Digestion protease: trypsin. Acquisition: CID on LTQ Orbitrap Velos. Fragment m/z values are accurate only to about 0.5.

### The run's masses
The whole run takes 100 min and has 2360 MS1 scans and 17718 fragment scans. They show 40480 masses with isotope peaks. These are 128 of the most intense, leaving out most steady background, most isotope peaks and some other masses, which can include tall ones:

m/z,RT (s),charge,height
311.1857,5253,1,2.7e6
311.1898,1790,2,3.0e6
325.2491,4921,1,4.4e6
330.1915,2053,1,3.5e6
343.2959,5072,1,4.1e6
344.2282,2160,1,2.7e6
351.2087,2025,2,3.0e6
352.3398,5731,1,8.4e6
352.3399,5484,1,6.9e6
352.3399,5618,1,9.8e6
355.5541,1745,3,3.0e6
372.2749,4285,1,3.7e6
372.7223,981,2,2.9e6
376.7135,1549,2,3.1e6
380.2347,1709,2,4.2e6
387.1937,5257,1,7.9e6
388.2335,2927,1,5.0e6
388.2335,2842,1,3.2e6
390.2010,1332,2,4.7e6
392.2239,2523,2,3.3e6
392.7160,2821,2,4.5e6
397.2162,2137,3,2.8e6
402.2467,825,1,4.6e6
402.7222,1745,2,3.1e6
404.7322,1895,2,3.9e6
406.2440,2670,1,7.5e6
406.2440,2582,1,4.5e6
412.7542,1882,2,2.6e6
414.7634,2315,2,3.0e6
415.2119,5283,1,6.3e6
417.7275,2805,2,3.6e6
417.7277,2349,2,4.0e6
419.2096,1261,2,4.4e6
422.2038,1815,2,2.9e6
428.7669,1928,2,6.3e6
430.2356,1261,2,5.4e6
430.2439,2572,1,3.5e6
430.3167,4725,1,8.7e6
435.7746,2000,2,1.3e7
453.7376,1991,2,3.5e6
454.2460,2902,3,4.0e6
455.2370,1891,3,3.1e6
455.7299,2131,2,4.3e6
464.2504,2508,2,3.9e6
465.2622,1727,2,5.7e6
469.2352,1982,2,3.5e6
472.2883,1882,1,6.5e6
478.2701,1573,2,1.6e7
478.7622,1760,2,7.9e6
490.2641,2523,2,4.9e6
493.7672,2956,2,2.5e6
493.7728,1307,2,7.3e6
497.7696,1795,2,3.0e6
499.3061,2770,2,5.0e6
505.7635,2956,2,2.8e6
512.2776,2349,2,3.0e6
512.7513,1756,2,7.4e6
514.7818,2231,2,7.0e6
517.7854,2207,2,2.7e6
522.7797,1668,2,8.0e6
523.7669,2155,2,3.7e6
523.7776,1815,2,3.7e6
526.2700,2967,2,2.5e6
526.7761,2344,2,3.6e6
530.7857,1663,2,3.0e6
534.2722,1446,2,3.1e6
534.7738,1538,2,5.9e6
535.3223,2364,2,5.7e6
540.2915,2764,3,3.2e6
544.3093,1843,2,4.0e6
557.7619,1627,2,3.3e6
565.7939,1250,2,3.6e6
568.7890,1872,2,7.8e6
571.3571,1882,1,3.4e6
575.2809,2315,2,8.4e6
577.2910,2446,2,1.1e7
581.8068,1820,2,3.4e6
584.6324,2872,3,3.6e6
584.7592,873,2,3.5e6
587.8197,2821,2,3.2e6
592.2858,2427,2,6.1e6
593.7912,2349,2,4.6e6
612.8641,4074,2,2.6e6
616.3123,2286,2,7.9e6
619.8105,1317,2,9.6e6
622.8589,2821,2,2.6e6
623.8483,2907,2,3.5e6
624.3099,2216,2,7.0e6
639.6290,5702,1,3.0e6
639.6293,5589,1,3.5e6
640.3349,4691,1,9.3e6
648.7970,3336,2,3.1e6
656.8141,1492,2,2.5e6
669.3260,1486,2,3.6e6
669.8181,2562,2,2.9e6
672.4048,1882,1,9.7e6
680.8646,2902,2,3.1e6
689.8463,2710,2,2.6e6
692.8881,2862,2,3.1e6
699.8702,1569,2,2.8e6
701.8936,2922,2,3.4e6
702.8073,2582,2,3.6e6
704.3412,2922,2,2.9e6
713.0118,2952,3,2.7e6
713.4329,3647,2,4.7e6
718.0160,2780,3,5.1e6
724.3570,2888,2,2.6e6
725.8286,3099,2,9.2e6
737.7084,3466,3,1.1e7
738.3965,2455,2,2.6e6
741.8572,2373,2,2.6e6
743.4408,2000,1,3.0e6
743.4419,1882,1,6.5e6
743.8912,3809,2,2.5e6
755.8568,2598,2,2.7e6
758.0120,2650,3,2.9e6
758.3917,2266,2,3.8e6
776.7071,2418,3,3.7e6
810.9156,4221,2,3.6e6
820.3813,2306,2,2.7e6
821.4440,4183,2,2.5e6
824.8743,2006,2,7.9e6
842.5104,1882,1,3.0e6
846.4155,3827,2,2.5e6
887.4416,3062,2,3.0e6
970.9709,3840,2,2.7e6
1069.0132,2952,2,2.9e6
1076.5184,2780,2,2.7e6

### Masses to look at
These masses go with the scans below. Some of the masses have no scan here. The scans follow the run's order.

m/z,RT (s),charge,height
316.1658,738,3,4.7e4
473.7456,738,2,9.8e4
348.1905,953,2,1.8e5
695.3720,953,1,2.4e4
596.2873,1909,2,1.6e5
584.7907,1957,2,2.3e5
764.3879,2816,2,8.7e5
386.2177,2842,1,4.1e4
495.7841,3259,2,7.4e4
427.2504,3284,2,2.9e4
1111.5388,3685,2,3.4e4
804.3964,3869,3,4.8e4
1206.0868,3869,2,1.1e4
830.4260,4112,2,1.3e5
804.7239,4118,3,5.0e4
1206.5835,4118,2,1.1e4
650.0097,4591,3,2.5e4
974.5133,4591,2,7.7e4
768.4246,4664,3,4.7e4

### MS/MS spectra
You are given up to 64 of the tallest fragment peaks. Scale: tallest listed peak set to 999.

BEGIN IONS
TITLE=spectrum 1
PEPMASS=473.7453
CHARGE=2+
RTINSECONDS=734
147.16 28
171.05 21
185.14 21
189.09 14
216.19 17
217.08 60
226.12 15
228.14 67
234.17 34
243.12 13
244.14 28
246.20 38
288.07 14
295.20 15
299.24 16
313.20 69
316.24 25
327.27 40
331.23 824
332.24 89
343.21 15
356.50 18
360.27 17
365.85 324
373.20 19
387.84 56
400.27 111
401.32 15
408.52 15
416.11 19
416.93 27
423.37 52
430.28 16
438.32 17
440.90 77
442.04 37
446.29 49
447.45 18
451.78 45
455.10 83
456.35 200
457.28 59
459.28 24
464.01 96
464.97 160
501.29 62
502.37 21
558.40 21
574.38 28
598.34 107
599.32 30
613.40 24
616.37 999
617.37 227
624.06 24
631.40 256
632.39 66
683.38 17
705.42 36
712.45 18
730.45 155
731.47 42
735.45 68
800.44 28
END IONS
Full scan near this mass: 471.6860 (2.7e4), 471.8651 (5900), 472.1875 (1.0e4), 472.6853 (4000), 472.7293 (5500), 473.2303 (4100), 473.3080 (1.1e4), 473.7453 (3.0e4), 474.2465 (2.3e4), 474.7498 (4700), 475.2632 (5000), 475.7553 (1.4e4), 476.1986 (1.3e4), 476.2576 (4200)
Peptide: TDVGKDPSK (very strong)
Ions assigned: [(147.16, "y1"), (217.08, "b2"), (234.17, "y2"), (313.20, "y3-H2O"), (331.23, "y3"), (365.85, "y7(2+)"), (373.20, "b4"), (423.37, "y8(2+)"), (446.29, "y4"), (447.45, "y4+i"), (464.97, "p-H2O(2+)"), (501.29, "b5"), (502.37, "b5+i"), (574.38, "y5"), (598.34, "b6-H2O"), (613.40, "y6-H2O"), (616.37, "b6"), (617.37, "b6+i"), (631.40, "y6"), (632.39, "y6+i"), (730.45, "y7"), (731.47, "y7+i"), (800.44, "b8")]

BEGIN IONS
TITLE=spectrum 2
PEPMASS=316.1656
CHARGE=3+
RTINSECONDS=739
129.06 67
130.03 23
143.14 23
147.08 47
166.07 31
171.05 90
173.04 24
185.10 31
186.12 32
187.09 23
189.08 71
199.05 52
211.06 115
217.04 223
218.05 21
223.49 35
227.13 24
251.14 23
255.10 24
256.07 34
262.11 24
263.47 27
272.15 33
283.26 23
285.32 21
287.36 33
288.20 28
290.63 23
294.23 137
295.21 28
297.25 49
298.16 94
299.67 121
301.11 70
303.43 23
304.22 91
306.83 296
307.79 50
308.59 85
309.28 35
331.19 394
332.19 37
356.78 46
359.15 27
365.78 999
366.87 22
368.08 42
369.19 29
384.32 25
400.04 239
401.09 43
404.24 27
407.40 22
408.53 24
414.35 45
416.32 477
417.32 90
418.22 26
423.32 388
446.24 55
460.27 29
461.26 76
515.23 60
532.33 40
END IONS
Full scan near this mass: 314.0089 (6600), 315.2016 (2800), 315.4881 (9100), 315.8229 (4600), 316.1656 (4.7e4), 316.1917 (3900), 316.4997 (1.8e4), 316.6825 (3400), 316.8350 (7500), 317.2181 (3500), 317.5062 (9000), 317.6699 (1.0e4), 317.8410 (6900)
The same neutral mass as scan 1, at another charge and at about the same time. Shared peaks include that scan's b2, y1, y3, y4, y7(2+) and y8(2+).
Peptide: TDVGKDPSK (very strong)
Ions assigned: [(147.08, "y1"), (217.04, "b2"), (298.16, "b3-H2O"), (299.67, "b6-H2O(2+)"), (308.59, "b6(2+)"), (331.19, "y3"), (365.78, "y7(2+)"), (423.32, "y8(2+)"), (446.24, "y4")]

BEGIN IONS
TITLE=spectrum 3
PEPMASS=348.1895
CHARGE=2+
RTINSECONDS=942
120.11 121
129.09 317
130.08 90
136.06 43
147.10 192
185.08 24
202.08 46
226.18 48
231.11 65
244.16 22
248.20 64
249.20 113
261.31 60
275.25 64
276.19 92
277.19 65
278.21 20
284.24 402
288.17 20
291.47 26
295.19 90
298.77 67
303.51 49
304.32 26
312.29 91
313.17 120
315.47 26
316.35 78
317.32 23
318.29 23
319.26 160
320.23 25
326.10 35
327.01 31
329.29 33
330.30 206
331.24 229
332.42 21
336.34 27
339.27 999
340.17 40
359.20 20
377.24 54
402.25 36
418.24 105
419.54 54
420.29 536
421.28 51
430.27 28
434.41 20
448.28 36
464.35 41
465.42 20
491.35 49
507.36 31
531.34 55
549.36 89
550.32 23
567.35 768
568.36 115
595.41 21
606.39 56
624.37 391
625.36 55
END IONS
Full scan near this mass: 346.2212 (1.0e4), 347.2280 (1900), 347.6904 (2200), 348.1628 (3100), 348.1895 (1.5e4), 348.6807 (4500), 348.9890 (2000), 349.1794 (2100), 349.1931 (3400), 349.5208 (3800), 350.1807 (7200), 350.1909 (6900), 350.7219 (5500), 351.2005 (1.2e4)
Peptide: AGFTATK (very strong)
Ions assigned: [(120.11, "F immonium"), (129.09, "b2"), (147.10, "y1"), (276.19, "b3"), (284.24, "y5(2+)"), (319.26, "y3"), (339.27, "p-H2O(2+)"), (359.20, "b4-H2O"), (377.24, "b4"), (402.25, "y4-H2O"), (420.29, "y4"), (421.28, "y4+i"), (430.27, "b5-H2O"), (448.28, "b5"), (531.34, "b6-H2O"), (549.36, "b6 or y5-H2O"), (567.35, "y5"), (568.36, "y5+i"), (606.39, "y6-H2O"), (624.37, "y6"), (625.36, "y6+i")]

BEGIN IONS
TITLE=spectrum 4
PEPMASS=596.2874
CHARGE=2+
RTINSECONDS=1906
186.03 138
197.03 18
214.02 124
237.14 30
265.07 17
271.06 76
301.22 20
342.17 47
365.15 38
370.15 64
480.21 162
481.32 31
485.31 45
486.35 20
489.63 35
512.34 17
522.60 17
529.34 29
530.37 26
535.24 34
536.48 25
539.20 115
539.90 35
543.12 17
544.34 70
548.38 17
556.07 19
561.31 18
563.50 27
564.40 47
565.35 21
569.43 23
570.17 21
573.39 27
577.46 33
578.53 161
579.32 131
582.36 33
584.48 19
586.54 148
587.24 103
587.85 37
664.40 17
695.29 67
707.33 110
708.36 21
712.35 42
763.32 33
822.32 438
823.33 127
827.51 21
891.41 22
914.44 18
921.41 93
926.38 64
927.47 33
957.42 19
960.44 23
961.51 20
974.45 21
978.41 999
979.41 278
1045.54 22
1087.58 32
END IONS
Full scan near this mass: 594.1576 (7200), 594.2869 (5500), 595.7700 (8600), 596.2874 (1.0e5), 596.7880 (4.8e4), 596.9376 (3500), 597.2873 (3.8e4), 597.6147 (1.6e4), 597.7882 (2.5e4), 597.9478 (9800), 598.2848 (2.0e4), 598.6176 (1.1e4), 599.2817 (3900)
Peptide: NVGVDNIDM(+15.99)AK (very strong)
Ions assigned: [(186.03, "a2"), (197.03, "b2-NH3"), (214.02, "b2"), (271.06, "b3"), (342.17, "a4"), (365.15, "y3"), (370.15, "b4"), (480.21, "y4"), (481.32, "y4+i"), (485.31, "b5"), (486.35, "b5+i"), (539.20, "y10(2+)"), (582.36, "b6-NH3"), (587.24, "p-H2O(2+)"), (695.29, "b7-NH3"), (707.33, "y6"), (708.36, "y6+i"), (712.35, "b7"), (822.32, "y7"), (823.33, "y7+i"), (827.51, "b8"), (921.41, "y8"), (960.44, "y9-H2O"), (974.45, "b9"), (978.41, "y9"), (979.41, "y9+i"), (1045.54, "b10")]

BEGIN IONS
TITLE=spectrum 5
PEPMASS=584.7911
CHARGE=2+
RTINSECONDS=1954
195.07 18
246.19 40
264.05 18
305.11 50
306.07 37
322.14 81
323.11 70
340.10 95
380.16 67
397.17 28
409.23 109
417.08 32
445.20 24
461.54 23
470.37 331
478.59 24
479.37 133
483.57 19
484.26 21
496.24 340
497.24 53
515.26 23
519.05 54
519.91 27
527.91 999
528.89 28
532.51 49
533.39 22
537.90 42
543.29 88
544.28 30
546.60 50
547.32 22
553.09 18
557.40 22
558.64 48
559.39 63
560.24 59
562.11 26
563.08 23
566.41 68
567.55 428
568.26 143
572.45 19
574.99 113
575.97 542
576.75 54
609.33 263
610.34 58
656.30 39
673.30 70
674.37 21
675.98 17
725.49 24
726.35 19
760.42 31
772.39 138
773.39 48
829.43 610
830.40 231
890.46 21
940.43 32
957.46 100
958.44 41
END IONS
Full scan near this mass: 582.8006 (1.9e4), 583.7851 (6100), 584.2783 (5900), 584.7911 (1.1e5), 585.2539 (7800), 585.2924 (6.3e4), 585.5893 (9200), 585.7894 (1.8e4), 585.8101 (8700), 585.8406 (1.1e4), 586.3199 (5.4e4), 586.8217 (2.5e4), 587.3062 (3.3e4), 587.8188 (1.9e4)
Peptide: NPQGYISYAR (very strong)
Ions assigned: [(195.07, "b2-NH3"), (246.19, "y2"), (322.14, "b3-H2O"), (340.10, "b3"), (380.16, "b4-NH3"), (397.17, "b4"), (409.23, "y3"), (470.37, "y8-H2O(2+)"), (479.37, "y8(2+)"), (496.24, "y4"), (497.24, "y4+i"), (527.91, "y9(2+)"), (543.29, "b5-NH3"), (544.28, "b5-NH3+i"), (560.24, "b5"), (575.97, "p-H2O(2+)"), (609.33, "y5"), (610.34, "y5+i"), (656.30, "b6-NH3"), (673.30, "b6"), (674.37, "b6+i"), (760.42, "b7"), (772.39, "y6"), (773.39, "y6+i"), (829.43, "y7"), (830.40, "y7+i"), (940.43, "y8-NH3"), (957.46, "y8"), (958.44, "y8+i")]

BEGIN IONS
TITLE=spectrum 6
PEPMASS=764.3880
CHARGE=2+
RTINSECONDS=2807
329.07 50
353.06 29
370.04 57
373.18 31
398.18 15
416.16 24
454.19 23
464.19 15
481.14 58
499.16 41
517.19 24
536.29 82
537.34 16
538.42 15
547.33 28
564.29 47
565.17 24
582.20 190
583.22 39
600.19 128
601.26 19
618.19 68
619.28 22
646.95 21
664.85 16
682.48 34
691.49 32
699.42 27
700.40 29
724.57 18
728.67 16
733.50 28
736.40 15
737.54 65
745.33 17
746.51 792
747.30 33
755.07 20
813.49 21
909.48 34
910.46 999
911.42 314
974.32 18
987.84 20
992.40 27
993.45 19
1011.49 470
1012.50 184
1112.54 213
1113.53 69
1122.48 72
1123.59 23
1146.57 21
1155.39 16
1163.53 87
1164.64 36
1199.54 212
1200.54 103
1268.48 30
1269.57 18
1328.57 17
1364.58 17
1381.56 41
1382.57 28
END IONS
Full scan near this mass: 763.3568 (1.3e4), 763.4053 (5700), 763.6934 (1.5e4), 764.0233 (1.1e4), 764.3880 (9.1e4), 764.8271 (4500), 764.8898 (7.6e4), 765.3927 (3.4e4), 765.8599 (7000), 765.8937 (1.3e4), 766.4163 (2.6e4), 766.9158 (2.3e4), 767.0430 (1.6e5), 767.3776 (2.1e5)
Peptide: AGAESTTPNYYLLK (very strong)
Ions assigned: [(329.07, "b4"), (373.18, "y3"), (416.16, "b5"), (499.16, "b6-H2O"), (517.19, "b6"), (536.29, "y4"), (537.34, "y4+i"), (600.19, "b7-H2O"), (601.26, "b7-H2O+i"), (618.19, "b7"), (619.28, "b7+i"), (699.42, "y5"), (700.40, "y12(2+)"), (813.49, "y6"), (910.46, "y7"), (911.42, "y7+i"), (974.32, "b10-H2O"), (992.40, "b10"), (1011.49, "y8"), (1012.50, "y8+i"), (1112.54, "y9"), (1113.53, "y9+i"), (1155.39, "b11"), (1199.54, "y10"), (1200.54, "y10+i"), (1268.48, "b12"), (1269.57, "b12+i"), (1364.58, "b13-NH3"), (1381.56, "b13")]

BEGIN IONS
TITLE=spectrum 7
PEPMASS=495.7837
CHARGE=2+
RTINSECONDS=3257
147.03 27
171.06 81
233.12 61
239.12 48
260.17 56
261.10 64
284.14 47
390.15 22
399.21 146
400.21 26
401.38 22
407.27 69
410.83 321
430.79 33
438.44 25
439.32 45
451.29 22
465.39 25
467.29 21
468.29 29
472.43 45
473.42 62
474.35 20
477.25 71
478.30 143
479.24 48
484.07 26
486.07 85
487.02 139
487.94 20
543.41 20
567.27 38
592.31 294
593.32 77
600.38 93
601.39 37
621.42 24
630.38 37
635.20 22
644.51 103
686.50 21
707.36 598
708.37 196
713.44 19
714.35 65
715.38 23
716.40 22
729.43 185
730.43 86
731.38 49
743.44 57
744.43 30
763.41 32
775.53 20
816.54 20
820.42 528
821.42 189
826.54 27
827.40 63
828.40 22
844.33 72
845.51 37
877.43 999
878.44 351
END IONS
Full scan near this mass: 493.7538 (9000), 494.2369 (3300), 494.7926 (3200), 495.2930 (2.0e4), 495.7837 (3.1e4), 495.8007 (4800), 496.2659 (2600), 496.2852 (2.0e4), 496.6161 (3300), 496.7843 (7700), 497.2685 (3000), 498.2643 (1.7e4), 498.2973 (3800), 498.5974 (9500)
Peptide: IGLDNAFIK (very strong)
Ions assigned: [(147.03, "y1"), (171.06, "b2"), (260.17, "y2"), (284.14, "b3"), (399.21, "b4"), (400.21, "b4+i"), (407.27, "y3"), (410.83, "y7(2+)"), (478.30, "y4"), (479.24, "y4+i"), (487.02, "p-H2O(2+)"), (567.27, "b6-NH3"), (592.31, "y5"), (593.32, "y5+i"), (707.36, "y6"), (708.37, "y6+i"), (714.35, "b7-NH3"), (715.38, "b7-NH3+i"), (731.38, "b7"), (820.42, "y7"), (821.42, "y7+i"), (827.40, "b8-NH3"), (828.40, "b8-NH3+i"), (844.33, "b8"), (845.51, "b8+i"), (877.43, "y8"), (878.44, "y8+i")]

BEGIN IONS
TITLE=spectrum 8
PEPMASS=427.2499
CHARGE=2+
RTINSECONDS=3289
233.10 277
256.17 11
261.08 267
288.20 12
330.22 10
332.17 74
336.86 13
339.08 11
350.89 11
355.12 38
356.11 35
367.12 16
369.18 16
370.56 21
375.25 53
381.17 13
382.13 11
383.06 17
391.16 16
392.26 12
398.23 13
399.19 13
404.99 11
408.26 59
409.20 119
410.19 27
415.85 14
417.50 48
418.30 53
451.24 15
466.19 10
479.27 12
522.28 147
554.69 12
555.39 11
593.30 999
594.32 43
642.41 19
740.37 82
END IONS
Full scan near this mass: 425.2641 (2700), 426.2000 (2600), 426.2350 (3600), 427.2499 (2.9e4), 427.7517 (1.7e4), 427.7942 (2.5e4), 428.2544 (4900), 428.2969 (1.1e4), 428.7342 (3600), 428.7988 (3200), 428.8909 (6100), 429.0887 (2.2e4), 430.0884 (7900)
Peptide: IFAFSIR (strong)
Ions assigned: [(233.10, "a2"), (261.08, "b2"), (332.17, "b3"), (375.25, "y3"), (418.30, "p-H2O(2+)"), (522.28, "y4"), (593.30, "y5"), (594.32, "y5+i"), (740.37, "y6")]

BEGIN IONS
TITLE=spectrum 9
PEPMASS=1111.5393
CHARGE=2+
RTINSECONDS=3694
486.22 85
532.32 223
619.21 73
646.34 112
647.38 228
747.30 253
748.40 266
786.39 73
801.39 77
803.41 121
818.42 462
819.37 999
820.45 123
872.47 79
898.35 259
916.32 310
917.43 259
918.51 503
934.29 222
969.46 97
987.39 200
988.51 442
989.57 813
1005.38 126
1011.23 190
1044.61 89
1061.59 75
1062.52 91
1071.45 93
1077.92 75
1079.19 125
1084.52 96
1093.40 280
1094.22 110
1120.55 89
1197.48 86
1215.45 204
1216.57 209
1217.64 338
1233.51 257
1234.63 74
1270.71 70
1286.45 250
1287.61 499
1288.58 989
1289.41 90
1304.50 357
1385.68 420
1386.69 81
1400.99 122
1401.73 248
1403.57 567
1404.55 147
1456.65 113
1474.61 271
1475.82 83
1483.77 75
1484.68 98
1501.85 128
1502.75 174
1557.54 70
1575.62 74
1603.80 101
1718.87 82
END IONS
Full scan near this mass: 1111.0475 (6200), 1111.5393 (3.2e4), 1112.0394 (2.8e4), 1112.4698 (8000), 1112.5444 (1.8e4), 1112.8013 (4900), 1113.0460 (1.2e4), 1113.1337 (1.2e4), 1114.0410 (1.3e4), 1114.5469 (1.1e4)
Peptide: SGETEDTTIADIAVATN(+0.98)SGQIK (strong); else SGETEDTTIADIAVATNSGQ(+0.98)IK (very weak)
Ions assigned (best match): [(486.22, "b5-H2O"), (532.32, "y5"), (619.21, "b6"), (647.38, "y6"), (748.40, "y7"), (801.39, "y8-H2O"), (803.41, "b8-H2O"), (819.37, "y8"), (820.45, "y8+i"), (916.32, "b9-H2O"), (918.51, "y9"), (934.29, "b9"), (987.39, "b10-H2O"), (989.57, "y10"), (1005.38, "b10"), (1120.55, "b11"), (1215.45, "b12-H2O"), (1217.64, "y12"), (1233.51, "b12"), (1234.63, "b12+i"), (1270.71, "y13-H2O"), (1286.45, "b13-H2O"), (1288.58, "y13"), (1289.41, "y13+i"), (1304.50, "b13"), (1385.68, "b14-H2O"), (1386.69, "b14-H2O+i"), (1401.73, "y14"), (1403.57, "b14"), (1404.55, "b14+i"), (1456.65, "b15-H2O"), (1474.61, "b15"), (1502.75, "y15"), (1575.62, "b16"), (1603.80, "y16"), (1718.87, "y17")]

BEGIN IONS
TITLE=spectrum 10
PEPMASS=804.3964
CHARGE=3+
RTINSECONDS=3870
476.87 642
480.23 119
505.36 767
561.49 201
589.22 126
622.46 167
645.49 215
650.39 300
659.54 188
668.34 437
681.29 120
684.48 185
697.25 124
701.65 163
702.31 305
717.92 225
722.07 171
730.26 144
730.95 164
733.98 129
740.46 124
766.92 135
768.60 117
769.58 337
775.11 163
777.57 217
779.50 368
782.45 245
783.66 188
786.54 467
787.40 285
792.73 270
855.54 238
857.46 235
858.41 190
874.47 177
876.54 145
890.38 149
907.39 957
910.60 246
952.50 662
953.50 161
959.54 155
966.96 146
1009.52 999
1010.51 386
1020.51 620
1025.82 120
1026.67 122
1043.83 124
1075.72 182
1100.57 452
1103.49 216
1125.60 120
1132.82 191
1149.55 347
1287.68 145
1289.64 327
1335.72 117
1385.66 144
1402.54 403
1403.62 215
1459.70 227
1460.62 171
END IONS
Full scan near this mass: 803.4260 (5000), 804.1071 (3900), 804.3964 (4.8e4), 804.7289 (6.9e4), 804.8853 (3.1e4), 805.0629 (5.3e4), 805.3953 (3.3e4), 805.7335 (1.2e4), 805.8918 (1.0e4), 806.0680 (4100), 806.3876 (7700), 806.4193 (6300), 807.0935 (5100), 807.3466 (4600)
Peptide: NFVNGQDVNDWIGPPNNNGVIK (very strong)
Ions assigned: [(476.87, "y9(2+)"), (505.36, "y10(2+)"), (645.49, "b11(2+)"), (702.31, "b12(2+)"), (730.26, "b13(2+)"), (740.46, "y7-H2O"), (769.58, "y14(2+)"), (855.54, "y8"), (874.47, "b8"), (876.54, "y16(2+)"), (952.50, "y9"), (953.50, "y9+i"), (1009.52, "y10"), (1010.51, "y10+i"), (1075.72, "y20(2+)"), (1103.49, "b10"), (1149.55, "y21(2+)"), (1289.64, "b11"), (1402.54, "b12"), (1403.62, "b12+i"), (1459.70, "b13"), (1460.62, "b13+i")]

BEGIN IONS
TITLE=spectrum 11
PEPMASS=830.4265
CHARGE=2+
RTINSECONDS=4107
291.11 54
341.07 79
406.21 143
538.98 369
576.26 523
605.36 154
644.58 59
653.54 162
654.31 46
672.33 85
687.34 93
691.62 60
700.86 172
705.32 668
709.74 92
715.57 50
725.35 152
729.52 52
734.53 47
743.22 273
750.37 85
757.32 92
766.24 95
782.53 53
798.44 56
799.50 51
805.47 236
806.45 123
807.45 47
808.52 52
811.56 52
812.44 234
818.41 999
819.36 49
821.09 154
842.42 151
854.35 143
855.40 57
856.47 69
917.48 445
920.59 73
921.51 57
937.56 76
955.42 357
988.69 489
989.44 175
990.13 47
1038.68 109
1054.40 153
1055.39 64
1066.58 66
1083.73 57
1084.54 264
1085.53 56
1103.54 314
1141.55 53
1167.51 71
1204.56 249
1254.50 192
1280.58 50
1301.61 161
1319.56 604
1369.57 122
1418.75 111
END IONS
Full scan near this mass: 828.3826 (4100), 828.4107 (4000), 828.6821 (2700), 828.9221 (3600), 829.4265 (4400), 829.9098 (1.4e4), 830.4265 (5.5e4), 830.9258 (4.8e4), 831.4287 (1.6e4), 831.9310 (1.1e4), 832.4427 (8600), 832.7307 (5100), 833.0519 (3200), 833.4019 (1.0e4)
Peptide: GALVDTDAVIEGLDSGK (very strong)
Ions assigned: [(291.11, "y3"), (341.07, "b4"), (406.21, "y4"), (576.26, "y6"), (672.33, "b7"), (687.34, "y7-H2O"), (700.86, "y14-H2O(2+)"), (705.32, "y7"), (709.74, "y14(2+)"), (725.35, "b8-H2O"), (743.22, "b8"), (766.24, "y15(2+)"), (818.41, "y8"), (819.36, "y8+i"), (842.42, "b9"), (917.48, "y9"), (937.56, "b10-H2O"), (955.42, "b10"), (988.69, "y10"), (1066.58, "b11-H2O"), (1084.54, "b11"), (1103.54, "y11"), (1141.55, "b12"), (1204.56, "y12"), (1254.50, "b13"), (1301.61, "y13-H2O"), (1319.56, "y13"), (1369.57, "b14"), (1418.75, "y14")]

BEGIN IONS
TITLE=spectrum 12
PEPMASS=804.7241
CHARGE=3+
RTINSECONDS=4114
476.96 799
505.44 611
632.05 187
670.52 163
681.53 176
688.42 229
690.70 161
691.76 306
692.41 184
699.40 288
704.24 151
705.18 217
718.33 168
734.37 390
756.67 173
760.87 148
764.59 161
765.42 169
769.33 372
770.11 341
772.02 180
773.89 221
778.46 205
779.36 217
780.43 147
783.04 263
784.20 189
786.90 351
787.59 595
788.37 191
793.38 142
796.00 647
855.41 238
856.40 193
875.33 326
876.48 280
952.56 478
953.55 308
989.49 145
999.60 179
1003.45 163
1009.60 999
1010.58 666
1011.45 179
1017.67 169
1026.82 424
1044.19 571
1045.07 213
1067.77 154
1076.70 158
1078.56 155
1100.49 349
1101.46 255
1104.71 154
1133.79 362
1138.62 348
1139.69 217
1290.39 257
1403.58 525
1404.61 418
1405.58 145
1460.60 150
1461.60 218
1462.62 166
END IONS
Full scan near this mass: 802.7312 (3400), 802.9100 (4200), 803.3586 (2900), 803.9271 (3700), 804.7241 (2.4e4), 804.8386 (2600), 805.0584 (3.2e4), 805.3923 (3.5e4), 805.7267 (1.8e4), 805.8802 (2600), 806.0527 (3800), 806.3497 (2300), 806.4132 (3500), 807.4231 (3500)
Compared with scan 10, the neutral mass is about 0.98 Da heavier. The peaks in common include scan 10's y8, y9, y9(2+), y10, y10(2+) and y14(2+).
Peptide: NFVN(+0.98)GQDVNDWIGPPNNNGVIK (moderate); else N(+0.98)FVNGQDVNDWIGPPNNNGVIK (very weak); else NFVNGQ(+0.98)DVNDWIGPPNNNGVIK (very weak)
Ions assigned (best match): [(476.96, "y9(2+)"), (505.44, "y10(2+)"), (769.33, "y14(2+)"), (779.36, "b14(2+)"), (855.41, "y8"), (875.33, "b8"), (952.56, "y9"), (953.55, "y9+i"), (989.49, "b9"), (1009.60, "y10"), (1010.58, "y10+i"), (1026.82, "y19(2+)"), (1133.79, "b21(2+)"), (1290.39, "b11"), (1403.58, "b12"), (1404.61, "b12+i"), (1460.60, "b13")]

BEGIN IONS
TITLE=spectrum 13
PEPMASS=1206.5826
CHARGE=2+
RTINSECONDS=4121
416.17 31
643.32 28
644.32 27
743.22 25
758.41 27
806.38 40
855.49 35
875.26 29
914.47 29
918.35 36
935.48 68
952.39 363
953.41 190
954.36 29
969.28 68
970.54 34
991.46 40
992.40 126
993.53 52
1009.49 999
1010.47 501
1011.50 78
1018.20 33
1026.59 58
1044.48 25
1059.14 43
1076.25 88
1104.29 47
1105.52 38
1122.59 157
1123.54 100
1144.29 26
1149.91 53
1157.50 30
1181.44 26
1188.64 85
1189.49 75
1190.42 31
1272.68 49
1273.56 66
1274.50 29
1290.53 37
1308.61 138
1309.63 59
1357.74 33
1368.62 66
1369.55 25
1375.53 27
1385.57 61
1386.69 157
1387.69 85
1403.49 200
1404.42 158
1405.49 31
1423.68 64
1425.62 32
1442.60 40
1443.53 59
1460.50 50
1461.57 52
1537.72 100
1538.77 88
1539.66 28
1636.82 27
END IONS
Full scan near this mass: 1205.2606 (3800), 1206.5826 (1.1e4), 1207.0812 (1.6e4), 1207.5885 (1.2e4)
Compared with scan 10, this peptide measures about 0.98 Da heavier. The peaks in common include that scan's y8, y9 and y10.
Peptide: NFVN(+0.98)GQDVNDWIGPPNNNGVIK (strong); else NFVNGQ(+0.98)DVNDWIGPPNNNGVIK (very weak)
Ions assigned (best match): [(416.17, "y4"), (643.32, "b6-H2O"), (758.41, "y7"), (855.49, "y8"), (875.26, "b8"), (935.48, "y9-NH3"), (952.39, "y9"), (953.41, "y9+i"), (991.46, "y10-H2O"), (992.40, "y10-NH3"), (993.53, "y10-NH3+i"), (1009.49, "y10"), (1010.47, "y10+i"), (1026.59, "y19(2+)"), (1076.25, "y20(2+)"), (1104.29, "b10"), (1122.59, "y11"), (1123.54, "y11+i"), (1273.56, "b11-NH3"), (1274.50, "b11-NH3+i"), (1290.53, "b11"), (1308.61, "y12"), (1309.63, "y12+i"), (1375.53, "a12"), (1385.57, "b12-H2O"), (1386.69, "b12-NH3"), (1387.69, "b12-NH3+i"), (1403.49, "b12"), (1404.42, "b12+i"), (1423.68, "y13"), (1442.60, "b13-H2O"), (1443.53, "b13-NH3"), (1460.50, "b13"), (1461.57, "b13+i"), (1537.72, "y14"), (1538.77, "y14+i"), (1636.82, "y15")]

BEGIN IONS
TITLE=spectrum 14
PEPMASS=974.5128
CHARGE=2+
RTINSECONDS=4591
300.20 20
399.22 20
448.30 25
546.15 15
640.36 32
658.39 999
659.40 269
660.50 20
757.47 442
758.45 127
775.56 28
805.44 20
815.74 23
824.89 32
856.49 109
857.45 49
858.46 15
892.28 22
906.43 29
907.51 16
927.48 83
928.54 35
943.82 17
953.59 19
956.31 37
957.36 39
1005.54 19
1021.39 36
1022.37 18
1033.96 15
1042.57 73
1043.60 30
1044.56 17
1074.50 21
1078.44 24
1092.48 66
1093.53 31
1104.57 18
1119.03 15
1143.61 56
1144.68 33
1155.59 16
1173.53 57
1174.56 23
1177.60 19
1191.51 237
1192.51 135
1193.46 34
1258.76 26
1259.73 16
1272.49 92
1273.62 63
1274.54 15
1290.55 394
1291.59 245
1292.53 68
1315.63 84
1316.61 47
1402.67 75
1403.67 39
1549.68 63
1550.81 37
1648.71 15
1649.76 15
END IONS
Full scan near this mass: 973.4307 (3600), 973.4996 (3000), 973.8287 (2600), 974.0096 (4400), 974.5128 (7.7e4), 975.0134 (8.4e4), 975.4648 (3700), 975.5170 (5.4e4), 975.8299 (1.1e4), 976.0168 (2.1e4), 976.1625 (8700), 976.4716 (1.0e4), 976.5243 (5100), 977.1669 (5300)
Peptide: IWVFSGDTDAVVPLTATR (very strong)
Ions assigned: [(399.22, "b3"), (448.30, "y4"), (640.36, "y6-H2O"), (658.39, "y6"), (659.40, "y6+i"), (757.47, "y7"), (758.45, "y7+i"), (775.56, "y15(2+)"), (824.89, "y16(2+)"), (856.49, "y8"), (857.45, "y8+i"), (906.43, "b8"), (907.51, "b8+i"), (927.48, "y9"), (928.54, "y9+i"), (1021.39, "b9"), (1022.37, "b9+i"), (1042.57, "y10"), (1043.60, "y10+i"), (1074.50, "b10-H2O"), (1092.48, "b10"), (1093.53, "b10+i"), (1143.61, "y11"), (1144.68, "y11+i"), (1173.53, "b11-H2O"), (1174.56, "b11-H2O+i"), (1191.51, "b11"), (1192.51, "b11+i"), (1258.76, "y12"), (1259.73, "y12+i"), (1272.49, "b12-H2O"), (1290.55, "b12"), (1291.59, "b12+i"), (1315.63, "y13"), (1316.61, "y13+i"), (1402.67, "y14"), (1403.67, "y14+i"), (1549.68, "y15"), (1550.81, "y15+i")]

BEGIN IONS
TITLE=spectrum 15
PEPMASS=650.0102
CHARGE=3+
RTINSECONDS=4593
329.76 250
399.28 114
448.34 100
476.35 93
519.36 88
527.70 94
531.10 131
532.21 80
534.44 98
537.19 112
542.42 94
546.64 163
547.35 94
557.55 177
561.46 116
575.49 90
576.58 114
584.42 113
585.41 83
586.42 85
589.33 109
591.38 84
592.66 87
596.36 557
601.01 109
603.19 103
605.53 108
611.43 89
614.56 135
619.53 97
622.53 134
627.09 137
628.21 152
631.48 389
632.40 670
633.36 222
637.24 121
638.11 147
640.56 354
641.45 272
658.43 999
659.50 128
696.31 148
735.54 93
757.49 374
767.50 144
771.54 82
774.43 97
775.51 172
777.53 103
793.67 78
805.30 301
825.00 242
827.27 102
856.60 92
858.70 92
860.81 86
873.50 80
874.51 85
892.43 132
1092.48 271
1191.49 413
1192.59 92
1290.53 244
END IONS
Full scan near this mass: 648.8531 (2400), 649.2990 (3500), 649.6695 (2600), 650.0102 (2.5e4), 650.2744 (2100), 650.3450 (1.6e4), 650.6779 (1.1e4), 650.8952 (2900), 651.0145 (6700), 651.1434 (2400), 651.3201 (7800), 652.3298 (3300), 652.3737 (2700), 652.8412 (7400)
The same neutral mass as scan 14, at another charge and at about the same time. Shared peaks include scan 14's b11, b12, y4, y6, y7, y8, y15(2+) and y16(2+).
Peptide: IWVFSGDTDAVVPLTATR (very strong)
Ions assigned: [(329.76, "y6(2+)"), (399.28, "b3"), (448.34, "y4"), (561.46, "y5"), (596.36, "b11(2+)"), (658.43, "y6"), (659.50, "y6+i"), (757.49, "y7"), (775.51, "y15(2+)"), (805.30, "b7"), (825.00, "y16(2+)"), (856.60, "y8"), (1092.48, "b10"), (1191.49, "b11"), (1192.59, "b11+i"), (1290.53, "b12")]

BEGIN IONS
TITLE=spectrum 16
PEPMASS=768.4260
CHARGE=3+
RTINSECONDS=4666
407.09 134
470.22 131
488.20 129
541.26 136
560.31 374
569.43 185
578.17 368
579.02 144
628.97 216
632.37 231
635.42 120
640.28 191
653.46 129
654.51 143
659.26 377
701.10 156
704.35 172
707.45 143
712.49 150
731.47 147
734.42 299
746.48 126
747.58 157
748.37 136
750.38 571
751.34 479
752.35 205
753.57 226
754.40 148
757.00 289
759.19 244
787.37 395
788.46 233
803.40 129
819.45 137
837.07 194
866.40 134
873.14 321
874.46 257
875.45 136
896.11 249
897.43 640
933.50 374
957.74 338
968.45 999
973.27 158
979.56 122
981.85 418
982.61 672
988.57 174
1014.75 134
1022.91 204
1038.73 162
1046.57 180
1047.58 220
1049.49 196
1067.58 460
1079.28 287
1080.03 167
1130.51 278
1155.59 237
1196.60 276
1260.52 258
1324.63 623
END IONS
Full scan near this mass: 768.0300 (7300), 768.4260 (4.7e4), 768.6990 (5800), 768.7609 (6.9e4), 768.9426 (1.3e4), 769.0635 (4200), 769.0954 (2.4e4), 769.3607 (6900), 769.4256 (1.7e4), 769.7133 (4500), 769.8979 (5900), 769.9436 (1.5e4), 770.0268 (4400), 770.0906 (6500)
Peptide: INIPYSVFITPALSQVGLNEK (strong)
Ions assigned: [(560.31, "y5"), (569.43, "y11-H2O(2+)"), (578.17, "y11(2+)"), (628.97, "y12(2+)"), (659.26, "y6"), (759.19, "y14(2+) or b14(2+)"), (787.37, "y7 or b7"), (874.46, "y8"), (875.45, "y8+i"), (933.50, "y17(2+)"), (957.74, "b18(2+)"), (981.85, "y18(2+)"), (1014.75, "b19(2+)"), (1038.73, "y19(2+)"), (1047.58, "b9"), (1079.28, "b20(2+)"), (1155.59, "y11")]

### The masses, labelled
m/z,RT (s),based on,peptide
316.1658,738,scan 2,TDVGKDPSK
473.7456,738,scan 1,TDVGKDPSK
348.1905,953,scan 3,AGFTATK
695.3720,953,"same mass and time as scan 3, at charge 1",AGFTATK
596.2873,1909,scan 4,NVGVDNIDM(+15.99)AK
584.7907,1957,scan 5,NPQGYISYAR
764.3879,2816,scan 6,AGAESTTPNYYLLK
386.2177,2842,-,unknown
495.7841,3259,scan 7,IGLDNAFIK
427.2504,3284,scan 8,IFAFSIR
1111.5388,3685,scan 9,SGETEDTTIADIAVATN(+0.98)SGQIK (site uncertain)
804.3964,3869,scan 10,NFVNGQDVNDWIGPPNNNGVIK
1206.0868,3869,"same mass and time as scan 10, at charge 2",NFVNGQDVNDWIGPPNNNGVIK
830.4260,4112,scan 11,GALVDTDAVIEGLDSGK
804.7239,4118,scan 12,NFVN(+0.98)GQDVNDWIGPPNNNGVIK (site uncertain)
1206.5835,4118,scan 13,NFVN(+0.98)GQDVNDWIGPPNNNGVIK (site uncertain)
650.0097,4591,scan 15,IWVFSGDTDAVVPLTATR
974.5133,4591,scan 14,IWVFSGDTDAVVPLTATR
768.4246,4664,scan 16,INIPYSVFITPALSQVGLNEK